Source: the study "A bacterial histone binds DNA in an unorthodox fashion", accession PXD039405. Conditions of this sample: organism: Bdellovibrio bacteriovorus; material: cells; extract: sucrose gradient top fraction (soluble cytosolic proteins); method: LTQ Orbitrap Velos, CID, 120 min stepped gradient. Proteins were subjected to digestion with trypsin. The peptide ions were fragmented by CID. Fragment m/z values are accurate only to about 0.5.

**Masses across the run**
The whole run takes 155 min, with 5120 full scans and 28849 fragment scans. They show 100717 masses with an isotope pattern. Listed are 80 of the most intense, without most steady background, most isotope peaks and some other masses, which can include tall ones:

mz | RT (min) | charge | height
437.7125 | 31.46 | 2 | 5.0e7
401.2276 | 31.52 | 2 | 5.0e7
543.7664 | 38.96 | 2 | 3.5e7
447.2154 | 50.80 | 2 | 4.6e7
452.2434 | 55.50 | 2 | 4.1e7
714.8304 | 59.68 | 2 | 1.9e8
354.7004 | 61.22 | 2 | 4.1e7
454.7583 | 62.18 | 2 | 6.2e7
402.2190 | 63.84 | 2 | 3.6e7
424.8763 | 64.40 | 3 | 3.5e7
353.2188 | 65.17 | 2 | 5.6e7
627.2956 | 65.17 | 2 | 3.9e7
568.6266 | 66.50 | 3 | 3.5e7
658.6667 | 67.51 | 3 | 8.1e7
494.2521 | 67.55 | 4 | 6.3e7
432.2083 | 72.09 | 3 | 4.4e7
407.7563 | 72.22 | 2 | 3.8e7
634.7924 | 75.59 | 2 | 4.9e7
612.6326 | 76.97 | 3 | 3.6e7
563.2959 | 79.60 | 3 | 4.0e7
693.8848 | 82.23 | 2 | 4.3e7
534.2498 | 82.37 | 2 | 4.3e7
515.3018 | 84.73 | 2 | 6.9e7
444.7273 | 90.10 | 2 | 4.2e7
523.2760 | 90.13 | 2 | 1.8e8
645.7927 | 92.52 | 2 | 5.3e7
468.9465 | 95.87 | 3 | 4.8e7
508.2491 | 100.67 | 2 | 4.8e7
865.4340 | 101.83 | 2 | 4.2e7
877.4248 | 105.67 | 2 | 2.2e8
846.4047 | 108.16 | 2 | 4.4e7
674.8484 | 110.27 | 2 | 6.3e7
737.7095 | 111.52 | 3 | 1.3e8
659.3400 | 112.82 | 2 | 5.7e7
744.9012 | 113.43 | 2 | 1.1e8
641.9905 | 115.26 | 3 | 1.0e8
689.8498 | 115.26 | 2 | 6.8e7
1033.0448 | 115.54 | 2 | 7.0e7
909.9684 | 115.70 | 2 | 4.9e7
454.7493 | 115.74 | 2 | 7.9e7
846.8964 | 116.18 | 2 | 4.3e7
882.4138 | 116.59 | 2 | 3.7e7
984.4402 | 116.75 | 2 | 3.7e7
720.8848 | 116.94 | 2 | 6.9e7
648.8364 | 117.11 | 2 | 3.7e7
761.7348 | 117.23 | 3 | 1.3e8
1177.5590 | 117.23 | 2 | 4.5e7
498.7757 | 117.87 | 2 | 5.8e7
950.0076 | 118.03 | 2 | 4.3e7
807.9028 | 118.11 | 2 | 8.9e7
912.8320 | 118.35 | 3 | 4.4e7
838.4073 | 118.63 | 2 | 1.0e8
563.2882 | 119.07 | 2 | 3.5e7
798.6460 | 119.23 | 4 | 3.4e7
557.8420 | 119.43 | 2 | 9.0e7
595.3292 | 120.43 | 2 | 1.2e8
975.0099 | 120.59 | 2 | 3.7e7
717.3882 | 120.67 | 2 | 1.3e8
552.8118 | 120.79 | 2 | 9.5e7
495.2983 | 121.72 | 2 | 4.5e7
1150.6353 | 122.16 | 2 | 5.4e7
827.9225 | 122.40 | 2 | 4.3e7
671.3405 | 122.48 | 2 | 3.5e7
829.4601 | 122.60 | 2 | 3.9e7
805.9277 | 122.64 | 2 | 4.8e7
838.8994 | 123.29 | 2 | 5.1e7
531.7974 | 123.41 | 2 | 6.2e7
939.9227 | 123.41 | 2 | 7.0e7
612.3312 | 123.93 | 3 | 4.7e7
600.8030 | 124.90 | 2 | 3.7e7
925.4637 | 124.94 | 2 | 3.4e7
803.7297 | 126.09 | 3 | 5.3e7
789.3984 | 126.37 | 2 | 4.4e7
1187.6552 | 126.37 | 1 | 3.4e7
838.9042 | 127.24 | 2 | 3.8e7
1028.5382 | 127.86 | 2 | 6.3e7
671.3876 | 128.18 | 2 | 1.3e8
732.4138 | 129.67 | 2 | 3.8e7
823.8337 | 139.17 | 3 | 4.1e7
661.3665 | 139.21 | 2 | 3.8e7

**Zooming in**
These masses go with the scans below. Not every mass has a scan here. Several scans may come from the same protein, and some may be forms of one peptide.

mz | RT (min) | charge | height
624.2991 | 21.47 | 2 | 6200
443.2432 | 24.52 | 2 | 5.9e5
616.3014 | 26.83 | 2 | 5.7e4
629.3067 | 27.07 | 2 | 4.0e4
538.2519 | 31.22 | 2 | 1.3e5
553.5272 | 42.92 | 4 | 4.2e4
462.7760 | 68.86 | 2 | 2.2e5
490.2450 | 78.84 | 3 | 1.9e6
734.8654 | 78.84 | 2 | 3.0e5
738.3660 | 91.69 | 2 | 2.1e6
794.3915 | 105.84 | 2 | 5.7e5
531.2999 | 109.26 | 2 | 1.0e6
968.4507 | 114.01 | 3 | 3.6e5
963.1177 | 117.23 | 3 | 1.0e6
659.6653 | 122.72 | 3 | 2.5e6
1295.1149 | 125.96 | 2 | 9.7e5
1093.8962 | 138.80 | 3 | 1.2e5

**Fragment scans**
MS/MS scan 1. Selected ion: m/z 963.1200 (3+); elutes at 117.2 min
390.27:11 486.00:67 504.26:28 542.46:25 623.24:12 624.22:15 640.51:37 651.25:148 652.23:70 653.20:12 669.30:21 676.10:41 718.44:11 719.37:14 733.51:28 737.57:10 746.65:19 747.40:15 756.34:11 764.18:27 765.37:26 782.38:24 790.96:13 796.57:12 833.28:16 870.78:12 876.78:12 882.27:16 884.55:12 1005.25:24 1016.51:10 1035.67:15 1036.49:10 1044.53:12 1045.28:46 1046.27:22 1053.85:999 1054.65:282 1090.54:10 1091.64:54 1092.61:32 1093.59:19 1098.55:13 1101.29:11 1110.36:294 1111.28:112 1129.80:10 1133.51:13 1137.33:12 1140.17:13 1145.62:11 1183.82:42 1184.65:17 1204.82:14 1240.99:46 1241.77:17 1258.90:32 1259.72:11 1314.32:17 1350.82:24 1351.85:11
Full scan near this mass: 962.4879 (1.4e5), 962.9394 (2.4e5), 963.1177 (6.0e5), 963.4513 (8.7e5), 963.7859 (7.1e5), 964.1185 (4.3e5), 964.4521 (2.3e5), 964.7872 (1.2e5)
Peptide matches:
1. EMM[+15.9949]NFLPSNNLDDAPVLPTNDRPDR 65%
2. EM[+15.9949]MNFLPSNNLDDAPVLPTNDRPDR 30%
From: Propionyl-CoA carboxylase beta chain (pccB, Q6MGR4)
Fragment ions for the leading candidate: {"486.00": "y8++", "504.26": "b4-H2O", "542.46": "y9++", "651.25": "b5-H2O", "669.30": "b5", "676.10": "y12++", "733.51": "y13++", "782.38": "b6", "1005.25": "y18++", "1053.85": "y19++", "1110.36": "y20++", "1183.82": "y21++", "1240.99": "y22++", "1350.82": "y12", "1351.85": "y12 isotope"}

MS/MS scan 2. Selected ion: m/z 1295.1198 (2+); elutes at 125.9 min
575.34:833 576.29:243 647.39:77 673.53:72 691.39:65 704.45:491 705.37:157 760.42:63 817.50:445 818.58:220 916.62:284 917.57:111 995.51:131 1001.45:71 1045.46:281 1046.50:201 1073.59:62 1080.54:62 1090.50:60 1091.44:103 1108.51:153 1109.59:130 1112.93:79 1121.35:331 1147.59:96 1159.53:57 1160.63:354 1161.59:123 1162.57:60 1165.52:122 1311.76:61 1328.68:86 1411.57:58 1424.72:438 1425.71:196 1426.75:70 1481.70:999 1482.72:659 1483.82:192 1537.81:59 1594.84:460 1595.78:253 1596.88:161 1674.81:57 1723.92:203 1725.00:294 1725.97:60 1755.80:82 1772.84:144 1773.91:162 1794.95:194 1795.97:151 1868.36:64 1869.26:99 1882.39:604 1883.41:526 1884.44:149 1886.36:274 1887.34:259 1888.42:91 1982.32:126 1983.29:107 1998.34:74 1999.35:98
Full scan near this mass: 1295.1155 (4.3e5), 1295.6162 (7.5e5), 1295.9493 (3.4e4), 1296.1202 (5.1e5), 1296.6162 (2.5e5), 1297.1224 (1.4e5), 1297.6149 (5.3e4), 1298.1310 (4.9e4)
Peptide matches:
1. FSNPYVSAELGYTDEVIEPAMTR 99%
From: Propionyl-CoA carboxylase beta chain (pccB, Q6MGR4)
Fragment ions: {"575.34": "y5", "576.29": "y5 isotope", "691.39": "b6-NH3", "704.45": "y6", "705.37": "y6 isotope", "817.50": "y7", "818.58": "y7 isotope", "916.62": "y8", "917.57": "y8 isotope", "995.51": "b9", "1045.46": "y9", "1046.50": "y9 isotope", "1080.54": "a10", "1090.50": "b10-H2O", "1091.44": "b10-NH3", "1108.51": "b10", "1109.59": "b10 isotope", "1121.35": "y20++", "1147.59": "b11-H2O", "1160.63": "y10", "1161.59": "y10 isotope", "1165.52": "b11", "1311.76": "b12-NH3", "1328.68": "b12", "1411.57": "b13-H2O", "1424.72": "y12", "1425.71": "y12 isotope", "1481.70": "y13", "1482.72": "y13 isotope", "1594.84": "y14", "1595.78": "y14 isotope", "1723.92": "y15", "1755.80": "b16-NH3", "1772.84": "b16", "1773.91": "b16 isotope", "1794.95": "y16", "1795.97": "y16 isotope"}

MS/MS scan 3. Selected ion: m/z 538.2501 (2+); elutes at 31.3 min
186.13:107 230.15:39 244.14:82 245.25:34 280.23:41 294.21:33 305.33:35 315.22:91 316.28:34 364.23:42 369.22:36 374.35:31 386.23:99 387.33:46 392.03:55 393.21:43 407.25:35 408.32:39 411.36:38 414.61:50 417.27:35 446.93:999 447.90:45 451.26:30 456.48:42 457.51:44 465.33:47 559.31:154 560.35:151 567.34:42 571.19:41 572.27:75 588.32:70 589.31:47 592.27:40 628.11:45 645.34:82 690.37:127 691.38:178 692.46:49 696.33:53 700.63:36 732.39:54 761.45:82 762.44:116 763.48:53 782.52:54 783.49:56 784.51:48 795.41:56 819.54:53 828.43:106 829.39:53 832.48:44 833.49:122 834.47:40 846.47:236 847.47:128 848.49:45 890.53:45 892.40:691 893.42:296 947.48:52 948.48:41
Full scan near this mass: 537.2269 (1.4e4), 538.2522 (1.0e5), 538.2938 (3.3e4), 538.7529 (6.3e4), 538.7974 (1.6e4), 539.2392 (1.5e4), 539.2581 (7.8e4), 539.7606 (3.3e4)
Peptide matches:
1. NEAAMAGGGAAR 90%
From: Propionyl-CoA carboxylase beta chain (pccB, Q6MGR4)
Fragment ions: {"244.14": "b2", "280.23": "y7++", "315.22": "b3", "369.22": "b4-NH3", "374.35": "y4", "386.23": "b4", "559.31": "y7", "571.19": "b6-NH3", "588.32": "b6", "645.34": "b7", "690.37": "y8", "761.45": "y9", "832.48": "y10"}

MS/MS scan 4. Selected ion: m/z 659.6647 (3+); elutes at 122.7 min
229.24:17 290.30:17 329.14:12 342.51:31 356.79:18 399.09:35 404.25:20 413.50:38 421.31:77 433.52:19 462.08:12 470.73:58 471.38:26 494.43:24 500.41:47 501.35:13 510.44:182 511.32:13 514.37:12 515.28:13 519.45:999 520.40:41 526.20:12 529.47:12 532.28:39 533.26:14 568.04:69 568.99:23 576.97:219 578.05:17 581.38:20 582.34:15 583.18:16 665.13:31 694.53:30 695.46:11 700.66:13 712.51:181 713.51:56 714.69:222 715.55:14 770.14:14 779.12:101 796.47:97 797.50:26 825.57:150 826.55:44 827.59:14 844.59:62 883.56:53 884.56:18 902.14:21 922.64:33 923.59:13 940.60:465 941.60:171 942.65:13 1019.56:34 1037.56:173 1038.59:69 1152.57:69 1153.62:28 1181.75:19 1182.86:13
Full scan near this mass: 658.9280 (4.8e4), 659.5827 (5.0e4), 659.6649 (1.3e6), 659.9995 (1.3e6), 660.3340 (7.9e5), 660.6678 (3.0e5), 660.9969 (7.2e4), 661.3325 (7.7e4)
Peptide matches:
1. ERVDVLLDPGSFVEMDR 99%
From: Propionyl-CoA carboxylase beta chain (pccB, Q6MGR4)
Fragment ions: {"404.25": "y3-NH3", "413.50": "b7++", "421.31": "y3", "500.41": "b4", "501.35": "b4 isotope", "510.44": "b9-H2O++ or y9-H2O++", "519.45": "y9++ or b9++", "532.28": "y4-H2O", "533.26": "y4-H2O isotope", "568.04": "y10-H2O++", "576.97": "y10++", "581.38": "b5-H2O", "665.13": "b12++", "694.53": "b6-H2O", "695.46": "b6-H2O isotope", "712.51": "b6", "713.51": "b6 isotope", "714.69": "b13++", "779.12": "b14++", "796.47": "y6", "797.50": "y6 isotope", "825.57": "b7", "826.55": "b7 isotope", "844.59": "b15++", "883.56": "y7", "884.56": "y7 isotope", "902.14": "b16++", "940.60": "b8 or y8", "1037.56": "y9 or b9", "1152.57": "y10", "1153.62": "y10 isotope", "1181.75": "b11", "1182.86": "b11 isotope"}

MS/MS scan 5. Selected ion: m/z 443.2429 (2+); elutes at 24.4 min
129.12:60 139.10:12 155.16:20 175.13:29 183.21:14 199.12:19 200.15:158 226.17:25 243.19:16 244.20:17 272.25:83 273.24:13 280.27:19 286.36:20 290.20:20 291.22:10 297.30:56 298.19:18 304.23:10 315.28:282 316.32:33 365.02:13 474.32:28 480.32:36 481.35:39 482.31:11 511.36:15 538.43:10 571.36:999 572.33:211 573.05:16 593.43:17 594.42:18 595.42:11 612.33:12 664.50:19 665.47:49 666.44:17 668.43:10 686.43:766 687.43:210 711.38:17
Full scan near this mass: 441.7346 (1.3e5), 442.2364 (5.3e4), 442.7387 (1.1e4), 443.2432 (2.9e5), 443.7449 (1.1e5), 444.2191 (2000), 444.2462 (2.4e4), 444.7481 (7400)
Peptide matches:
1. AKDPVAER 99%
From: Propionyl-CoA carboxylase beta chain (pccB, Q6MGR4)
Fragment ions: {"175.13": "y1", "200.15": "b2", "297.30": "b3-H2O", "315.28": "b3", "474.32": "y4", "571.36": "y5", "572.33": "y5 isotope", "686.43": "y6", "687.43": "y6 isotope"}

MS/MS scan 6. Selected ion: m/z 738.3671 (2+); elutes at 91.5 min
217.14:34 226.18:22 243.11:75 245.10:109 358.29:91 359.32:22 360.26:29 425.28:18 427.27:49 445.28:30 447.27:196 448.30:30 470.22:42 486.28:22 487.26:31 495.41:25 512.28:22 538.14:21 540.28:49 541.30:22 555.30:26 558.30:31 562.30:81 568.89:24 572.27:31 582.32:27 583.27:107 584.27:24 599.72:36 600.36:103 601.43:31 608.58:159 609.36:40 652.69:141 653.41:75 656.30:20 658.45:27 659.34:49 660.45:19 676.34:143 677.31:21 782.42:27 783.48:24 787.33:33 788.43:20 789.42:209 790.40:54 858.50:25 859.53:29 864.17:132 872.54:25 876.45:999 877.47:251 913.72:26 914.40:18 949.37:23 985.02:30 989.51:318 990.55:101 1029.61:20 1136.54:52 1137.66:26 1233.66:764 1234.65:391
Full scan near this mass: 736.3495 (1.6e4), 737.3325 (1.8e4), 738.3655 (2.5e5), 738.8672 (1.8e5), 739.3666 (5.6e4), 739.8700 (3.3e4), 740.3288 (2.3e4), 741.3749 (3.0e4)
Peptide matches:
1. NGAPFISINDSGGAR 99%
From: Propionyl-CoA carboxylase beta chain (pccB, Q6MGR4)
Fragment ions: {"226.18": "b3-NH3", "243.11": "b3", "360.26": "y4", "447.27": "y5", "448.30": "y5 isotope", "470.22": "b5-NH3", "487.26": "b5", "495.41": "y10++", "562.30": "y6", "568.89": "y11++", "572.27": "a6", "582.32": "b6-H2O", "583.27": "b6-NH3", "584.27": "b6-NH3 isotope", "600.36": "b6", "601.43": "b6 isotope", "608.58": "y12-H2O++", "652.69": "y13++", "676.34": "y7", "677.31": "y7 isotope", "782.42": "b8-H2O", "789.42": "y8", "790.40": "y8 isotope", "858.50": "y9-H2O", "876.45": "y9", "877.47": "y9 isotope", "914.40": "b9", "989.51": "y10", "990.55": "y10 isotope", "1029.61": "b10", "1136.54": "y11", "1137.66": "y11 isotope", "1233.66": "y12", "1234.65": "y12 isotope"}

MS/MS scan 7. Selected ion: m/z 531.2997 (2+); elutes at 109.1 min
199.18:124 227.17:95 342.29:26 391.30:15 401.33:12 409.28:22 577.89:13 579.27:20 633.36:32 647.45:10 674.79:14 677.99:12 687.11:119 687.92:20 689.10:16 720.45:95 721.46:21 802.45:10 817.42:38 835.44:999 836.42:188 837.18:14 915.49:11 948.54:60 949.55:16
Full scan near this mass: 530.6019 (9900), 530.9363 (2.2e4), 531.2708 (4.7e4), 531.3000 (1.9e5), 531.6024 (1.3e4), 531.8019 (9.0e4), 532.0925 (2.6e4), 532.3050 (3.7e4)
Peptide matches:
1. IIDSLEMLK 99%
From: Propionyl-CoA carboxylase beta chain (pccB, Q6MGR4)
Fragment ions: {"199.18": "a2", "227.17": "b2", "342.29": "b3", "391.30": "y3", "409.28": "y7-H2O++", "633.36": "y5", "720.45": "y6", "721.46": "y6 isotope", "802.45": "b7", "817.42": "y7-H2O", "835.44": "y7", "836.42": "y7 isotope", "915.49": "b8", "948.54": "y8", "949.55": "y8 isotope"}

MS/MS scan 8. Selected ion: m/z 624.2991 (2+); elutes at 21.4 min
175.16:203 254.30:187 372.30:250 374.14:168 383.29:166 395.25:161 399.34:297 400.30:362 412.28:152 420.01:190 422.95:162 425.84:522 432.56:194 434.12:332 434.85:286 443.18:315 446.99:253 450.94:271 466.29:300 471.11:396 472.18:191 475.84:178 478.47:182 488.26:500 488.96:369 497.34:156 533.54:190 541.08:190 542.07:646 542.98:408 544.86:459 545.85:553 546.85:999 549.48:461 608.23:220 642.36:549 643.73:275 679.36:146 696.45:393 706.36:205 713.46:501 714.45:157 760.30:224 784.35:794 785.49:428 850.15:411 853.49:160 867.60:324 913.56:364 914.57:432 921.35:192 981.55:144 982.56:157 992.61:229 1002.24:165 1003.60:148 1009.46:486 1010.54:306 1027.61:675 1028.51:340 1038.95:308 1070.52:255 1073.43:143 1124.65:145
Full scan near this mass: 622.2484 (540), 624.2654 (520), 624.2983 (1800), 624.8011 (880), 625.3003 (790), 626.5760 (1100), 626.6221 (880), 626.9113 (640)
Peptide matches:
1. RNEAAM[+15.9949]AGGGAAR 99%
From: Propionyl-CoA carboxylase beta chain (pccB, Q6MGR4)
Fragment ions: {"175.16": "y1", "372.30": "a3", "374.14": "y4", "383.29": "b3-NH3", "400.30": "b3", "466.29": "b10++", "471.11": "b4", "488.26": "y6", "542.07": "b5", "706.36": "y8", "760.30": "b7", "1002.24": "b11", "1073.43": "b12"}

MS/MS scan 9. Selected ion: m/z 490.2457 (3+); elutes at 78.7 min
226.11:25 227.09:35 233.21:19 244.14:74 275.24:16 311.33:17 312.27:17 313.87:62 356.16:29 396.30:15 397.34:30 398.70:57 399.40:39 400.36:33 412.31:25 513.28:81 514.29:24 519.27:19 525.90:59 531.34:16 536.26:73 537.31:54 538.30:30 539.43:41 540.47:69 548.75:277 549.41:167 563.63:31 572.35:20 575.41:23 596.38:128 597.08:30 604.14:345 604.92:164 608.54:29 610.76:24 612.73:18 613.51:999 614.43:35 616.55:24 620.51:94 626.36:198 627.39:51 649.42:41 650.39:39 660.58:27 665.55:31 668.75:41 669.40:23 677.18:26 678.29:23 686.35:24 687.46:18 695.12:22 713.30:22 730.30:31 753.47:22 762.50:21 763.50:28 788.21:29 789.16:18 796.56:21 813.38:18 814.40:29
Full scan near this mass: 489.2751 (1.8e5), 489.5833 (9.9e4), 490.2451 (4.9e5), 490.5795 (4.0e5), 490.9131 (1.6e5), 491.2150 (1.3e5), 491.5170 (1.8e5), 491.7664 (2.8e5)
Peptide matches:
1. DQEWNGIITHGAK 99%
From: Propionyl-CoA carboxylase beta chain (pccB, Q6MGR4)
Fragment ions: {"226.11": "b2-H2O", "244.14": "b2", "412.31": "y4", "513.28": "y5", "514.29": "y5 isotope", "548.75": "y10++", "613.51": "y11++", "626.36": "y6 or b11++", "730.30": "b6", "796.56": "y8"}

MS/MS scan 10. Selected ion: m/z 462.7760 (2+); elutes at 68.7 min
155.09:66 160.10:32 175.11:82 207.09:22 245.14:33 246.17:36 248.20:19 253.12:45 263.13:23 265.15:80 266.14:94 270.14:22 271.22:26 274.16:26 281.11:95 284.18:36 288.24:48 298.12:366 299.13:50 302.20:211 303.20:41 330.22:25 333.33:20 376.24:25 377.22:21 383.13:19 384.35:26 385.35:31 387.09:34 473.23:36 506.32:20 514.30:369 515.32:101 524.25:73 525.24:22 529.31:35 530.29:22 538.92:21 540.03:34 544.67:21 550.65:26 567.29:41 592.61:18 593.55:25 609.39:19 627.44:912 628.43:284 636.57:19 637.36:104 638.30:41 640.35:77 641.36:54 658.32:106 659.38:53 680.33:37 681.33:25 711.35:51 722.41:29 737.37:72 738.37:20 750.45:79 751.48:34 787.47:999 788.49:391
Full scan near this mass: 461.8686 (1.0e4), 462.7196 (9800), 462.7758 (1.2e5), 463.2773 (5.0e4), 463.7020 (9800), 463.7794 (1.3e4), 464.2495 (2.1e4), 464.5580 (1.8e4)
Peptide matches:
1. HC[+57.0215]LLLIR 99%
From: Propionyl-CoA carboxylase beta chain (pccB, Q6MGR4)
Fragment ions: {"175.11": "y1", "271.22": "y2-NH3", "281.11": "b2-NH3", "288.24": "y2", "298.12": "b2", "383.13": "a3", "506.32": "b4-H2O", "514.30": "y4", "515.32": "y4 isotope", "524.25": "b4", "525.24": "b4 isotope", "627.44": "y5", "628.43": "y5 isotope", "637.36": "b5", "638.30": "b5 isotope", "722.41": "a6", "750.45": "b6", "751.48": "b6 isotope", "787.47": "y6", "788.49": "y6 isotope"}

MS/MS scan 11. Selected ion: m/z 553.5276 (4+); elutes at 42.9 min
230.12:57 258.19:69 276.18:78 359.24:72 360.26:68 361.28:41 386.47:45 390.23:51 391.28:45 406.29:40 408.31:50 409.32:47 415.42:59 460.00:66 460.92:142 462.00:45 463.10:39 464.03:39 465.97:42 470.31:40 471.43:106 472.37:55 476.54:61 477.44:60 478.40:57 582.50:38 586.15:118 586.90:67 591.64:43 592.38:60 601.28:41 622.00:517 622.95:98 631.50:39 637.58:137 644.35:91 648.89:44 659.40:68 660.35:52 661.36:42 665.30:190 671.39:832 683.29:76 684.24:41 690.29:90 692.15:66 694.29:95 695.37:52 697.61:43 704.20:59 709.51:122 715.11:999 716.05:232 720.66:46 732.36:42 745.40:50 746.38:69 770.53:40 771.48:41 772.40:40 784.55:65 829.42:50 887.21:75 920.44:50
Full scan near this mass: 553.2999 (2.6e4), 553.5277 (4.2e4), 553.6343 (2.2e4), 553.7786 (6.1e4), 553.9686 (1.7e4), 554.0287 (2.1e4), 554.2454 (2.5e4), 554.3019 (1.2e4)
Peptide matches:
1. TVTHEDVTKEELGGATTHSAK 90%
2. TVTHEEVTKEDLGGATTHSAK 5%
From: Propionyl-CoA carboxylase beta chain (pccB, Q6MGR4)
Fragment ions for the leading candidate: {"471.43": "y14-H2O+++ or y10++", "637.58": "y18+++", "644.35": "y6", "671.39": "y19+++", "715.11": "y7 or y14++", "829.42": "y9"}

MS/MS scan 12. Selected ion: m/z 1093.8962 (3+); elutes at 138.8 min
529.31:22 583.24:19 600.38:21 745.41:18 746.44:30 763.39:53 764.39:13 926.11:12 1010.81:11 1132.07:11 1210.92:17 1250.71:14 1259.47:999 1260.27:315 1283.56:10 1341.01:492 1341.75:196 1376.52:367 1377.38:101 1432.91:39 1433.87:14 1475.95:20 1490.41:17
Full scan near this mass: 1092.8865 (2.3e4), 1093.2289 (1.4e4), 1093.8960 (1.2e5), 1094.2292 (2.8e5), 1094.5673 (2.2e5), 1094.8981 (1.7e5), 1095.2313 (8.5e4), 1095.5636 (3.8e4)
Peptide matches:
1. SDVNLAYPSAEIAVMGADGAVSIIFREEINK 90%
From: Propionyl-CoA carboxylase beta chain (pccB, Q6MGR4)
Fragment ions: {"529.31": "b5", "600.38": "b6", "746.44": "b7-NH3", "763.39": "b7", "764.39": "b7 isotope", "1259.47": "y24++", "1341.01": "y25++", "1376.52": "y26++", "1432.91": "y27++"}

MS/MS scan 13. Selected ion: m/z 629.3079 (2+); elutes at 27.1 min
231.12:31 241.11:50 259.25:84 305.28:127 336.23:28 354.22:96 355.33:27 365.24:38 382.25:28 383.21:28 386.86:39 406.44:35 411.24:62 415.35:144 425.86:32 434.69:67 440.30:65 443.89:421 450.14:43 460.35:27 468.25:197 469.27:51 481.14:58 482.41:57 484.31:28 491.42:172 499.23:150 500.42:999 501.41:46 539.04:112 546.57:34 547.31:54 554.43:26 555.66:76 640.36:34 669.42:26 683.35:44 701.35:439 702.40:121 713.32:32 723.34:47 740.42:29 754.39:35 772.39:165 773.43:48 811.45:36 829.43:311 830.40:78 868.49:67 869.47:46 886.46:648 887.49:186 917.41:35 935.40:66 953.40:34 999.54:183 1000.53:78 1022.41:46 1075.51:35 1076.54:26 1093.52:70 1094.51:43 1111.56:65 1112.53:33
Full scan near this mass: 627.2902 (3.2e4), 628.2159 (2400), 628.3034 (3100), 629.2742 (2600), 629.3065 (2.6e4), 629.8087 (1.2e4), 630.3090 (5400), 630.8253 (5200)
Peptide matches:
1. EELGGATTH[+57.0215]SAK 90%
From: Propionyl-CoA carboxylase beta chain (pccB, Q6MGR4)
Fragment ions: {"231.12": "a2", "241.11": "b2-H2O", "259.25": "b2", "305.28": "y3", "354.22": "b3-H2O", "355.33": "b3-H2O isotope", "411.24": "b4-H2O", "415.35": "y8++", "443.89": "y9++", "468.25": "b5-H2O", "469.27": "b5-H2O isotope", "491.42": "y10-H2O++", "499.23": "y4", "500.42": "y10++", "640.36": "b7-H2O", "683.35": "y6-H2O", "701.35": "y6", "702.40": "y6 isotope", "754.39": "y7-H2O", "772.39": "y7", "773.43": "y7 isotope", "811.45": "y8-H2O", "829.43": "y8", "830.40": "y8 isotope", "868.49": "y9-H2O", "886.46": "y9", "887.49": "y9 isotope", "935.40": "b9-H2O", "953.40": "b9", "999.54": "y10", "1000.53": "y10 isotope", "1022.41": "b10-H2O", "1093.52": "b11-H2O", "1094.51": "b11-H2O isotope"}

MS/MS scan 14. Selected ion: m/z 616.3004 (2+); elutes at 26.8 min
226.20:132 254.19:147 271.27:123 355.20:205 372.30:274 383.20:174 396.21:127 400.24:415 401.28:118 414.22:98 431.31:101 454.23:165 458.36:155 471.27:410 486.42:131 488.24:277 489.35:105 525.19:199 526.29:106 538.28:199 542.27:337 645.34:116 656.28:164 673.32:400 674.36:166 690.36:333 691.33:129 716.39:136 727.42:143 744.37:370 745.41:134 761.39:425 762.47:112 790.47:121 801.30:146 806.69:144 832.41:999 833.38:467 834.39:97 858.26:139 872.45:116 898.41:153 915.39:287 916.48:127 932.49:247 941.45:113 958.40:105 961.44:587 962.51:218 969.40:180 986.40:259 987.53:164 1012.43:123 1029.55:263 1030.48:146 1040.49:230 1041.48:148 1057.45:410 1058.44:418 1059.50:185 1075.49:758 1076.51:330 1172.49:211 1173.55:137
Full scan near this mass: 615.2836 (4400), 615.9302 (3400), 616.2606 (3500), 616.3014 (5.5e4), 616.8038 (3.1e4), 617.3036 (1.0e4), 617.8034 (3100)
Relative to scan 8, the neutral mass is about 16.00 Da lighter. The peaks in common include that scan's b3, b4, b5 and y6. Shifted by that mass, divided by the ion's charge: scan 8's b7 to 744.37, b10++ to 458.36, b11 to 986.40, b12 to 1057.45, y8 to 690.36.
Peptide matches:
1. RNEAAMAGGGAAR 99%
From: Propionyl-CoA carboxylase beta chain (pccB, Q6MGR4)
Fragment ions: {"254.19": "b2-NH3", "271.27": "b2", "383.20": "b3-NH3", "400.24": "b3", "401.28": "b3 isotope", "414.22": "y5-NH3", "431.31": "y5", "454.23": "b4-NH3", "458.36": "b10++", "471.27": "b4", "488.24": "y6", "489.35": "y6 isotope", "525.19": "b5-NH3", "538.28": "y12++", "542.27": "b5", "645.34": "a6", "656.28": "b6-NH3", "673.32": "b6", "674.36": "b6 isotope", "690.36": "y8", "691.33": "y8 isotope", "716.39": "a7", "727.42": "b7-NH3", "744.37": "b7", "745.41": "b7 isotope", "761.39": "y9", "762.47": "y9 isotope", "801.30": "b8", "832.41": "y10", "833.38": "y10 isotope", "858.26": "b9", "898.41": "b10-NH3", "915.39": "b10", "916.48": "b10 isotope", "958.40": "a11", "961.44": "y11", "962.51": "y11 isotope", "969.40": "b11-NH3", "986.40": "b11", "987.53": "b11 isotope", "1040.49": "b12-NH3", "1041.48": "b12-NH3 isotope", "1057.45": "b12", "1058.44": "y12-NH3", "1059.50": "y12-NH3 isotope", "1075.49": "y12", "1076.51": "y12 isotope"}

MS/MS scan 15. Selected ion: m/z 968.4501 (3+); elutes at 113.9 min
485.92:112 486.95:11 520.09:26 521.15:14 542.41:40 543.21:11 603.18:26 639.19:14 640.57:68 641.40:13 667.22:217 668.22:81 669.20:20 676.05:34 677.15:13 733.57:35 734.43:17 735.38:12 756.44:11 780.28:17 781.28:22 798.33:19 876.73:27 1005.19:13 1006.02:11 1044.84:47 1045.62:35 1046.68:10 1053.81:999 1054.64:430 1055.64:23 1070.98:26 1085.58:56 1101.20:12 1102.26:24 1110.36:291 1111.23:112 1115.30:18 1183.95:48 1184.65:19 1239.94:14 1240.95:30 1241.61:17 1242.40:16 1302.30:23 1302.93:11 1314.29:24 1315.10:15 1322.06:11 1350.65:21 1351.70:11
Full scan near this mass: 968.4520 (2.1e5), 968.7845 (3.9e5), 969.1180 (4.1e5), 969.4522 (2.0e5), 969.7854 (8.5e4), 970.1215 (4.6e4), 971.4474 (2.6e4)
Peptide matches:
1. EM[+15.9949]M[+15.9949]NFLPSNNLDDAPVLPTNDRPDR 99%
From: Propionyl-CoA carboxylase beta chain (pccB, Q6MGR4)
Fragment ions: {"485.92": "y8++", "520.09": "b4-H2O", "542.41": "y9++", "640.57": "y11++", "676.05": "y12++", "733.57": "y13++", "781.28": "b6-NH3", "876.73": "y23+++", "1053.81": "y19++", "1110.36": "y20++", "1183.95": "y21++", "1240.95": "y22++", "1314.29": "y23++", "1350.65": "y12", "1351.70": "y12 isotope"}

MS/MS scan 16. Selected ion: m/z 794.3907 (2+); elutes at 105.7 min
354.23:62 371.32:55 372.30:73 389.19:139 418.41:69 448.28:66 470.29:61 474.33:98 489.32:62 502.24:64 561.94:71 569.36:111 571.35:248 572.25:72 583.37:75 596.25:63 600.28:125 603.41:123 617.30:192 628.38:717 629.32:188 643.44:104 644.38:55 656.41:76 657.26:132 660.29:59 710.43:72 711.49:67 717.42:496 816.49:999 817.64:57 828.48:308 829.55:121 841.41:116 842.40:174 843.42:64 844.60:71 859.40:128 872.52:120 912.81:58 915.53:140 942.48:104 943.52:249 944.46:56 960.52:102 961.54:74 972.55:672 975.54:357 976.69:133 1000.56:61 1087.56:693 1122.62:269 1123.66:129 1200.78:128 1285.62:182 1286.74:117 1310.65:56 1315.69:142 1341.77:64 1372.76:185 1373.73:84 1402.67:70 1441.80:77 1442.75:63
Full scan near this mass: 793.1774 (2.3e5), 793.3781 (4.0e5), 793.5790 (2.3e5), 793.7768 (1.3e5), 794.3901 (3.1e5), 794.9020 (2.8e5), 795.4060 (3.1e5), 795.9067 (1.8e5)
Peptide matches:
1. NTSYM[+15.9949]FVTGPDVIK 99%
From: Propionyl-CoA carboxylase beta chain (pccB, Q6MGR4)
Fragment ions: {"448.28": "b4-H2O", "474.33": "y4", "561.94": "y10++", "571.35": "y5", "572.25": "y5 isotope", "596.25": "b5-NH3", "628.38": "y6", "629.32": "y6 isotope", "643.44": "y11++", "828.48": "y8", "829.55": "y8 isotope", "841.41": "b7-H2O", "842.40": "b7-NH3", "843.42": "b7-NH3 isotope", "859.40": "b7", "942.48": "b8-H2O", "960.52": "b8", "961.54": "b8 isotope", "975.54": "y9", "976.69": "y9 isotope", "1000.56": "b9-NH3", "1122.62": "y10", "1123.66": "y10 isotope", "1285.62": "y11", "1286.74": "y11 isotope", "1310.65": "b12-H2O", "1372.76": "y12", "1373.73": "y12 isotope", "1441.80": "b13", "1442.75": "b13 isotope"}

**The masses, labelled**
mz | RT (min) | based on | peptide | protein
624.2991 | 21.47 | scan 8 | RNEAAM[+15.9949]AGGGAAR | pccB
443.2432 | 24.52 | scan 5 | AKDPVAER | pccB
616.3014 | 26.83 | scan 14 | RNEAAMAGGGAAR | pccB
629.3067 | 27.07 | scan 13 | EELGGATTH[+57.0215]SAK | pccB
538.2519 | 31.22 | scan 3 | NEAAMAGGGAAR | pccB
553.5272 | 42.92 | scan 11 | TVTHEDVTKEELGGATTHSAK | pccB
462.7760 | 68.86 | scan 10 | HC[+57.0215]LLLIR | pccB
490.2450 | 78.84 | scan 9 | DQEWNGIITHGAK | pccB
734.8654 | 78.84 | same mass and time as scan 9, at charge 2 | DQEWNGIITHGAK | pccB
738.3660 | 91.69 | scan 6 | NGAPFISINDSGGAR | pccB
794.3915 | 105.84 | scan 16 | NTSYM[+15.9949]FVTGPDVIK | pccB
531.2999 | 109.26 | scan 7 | IIDSLEMLK | pccB
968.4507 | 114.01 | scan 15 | EM[+15.9949]M[+15.9949]NFLPSNNLDDAPVLPTNDRPDR | pccB
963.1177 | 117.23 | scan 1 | EMM[+15.9949]NFLPSNNLDDAPVLPTNDRPDR (site uncertain) | pccB
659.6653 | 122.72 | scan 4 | ERVDVLLDPGSFVEMDR | pccB
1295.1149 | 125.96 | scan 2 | FSNPYVSAELGYTDEVIEPAMTR | pccB
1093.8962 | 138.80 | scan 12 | SDVNLAYPSAEIAVMGADGAVSIIFREEINK | pccB

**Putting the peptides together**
- Scans 1, 2, 3, 4, 5, 6, 7, 8, 9, 10, 11, 12, 13, 14, 15 and 16: 14 peptides of Propionyl-CoA carboxylase beta chain (pccB, Q6MGR4). These scans cover residues 19-31, 45-61, 126-140, 194-228, 241-272, 377-389, 424-462, 473-495 and 498-506 of its 522 residues.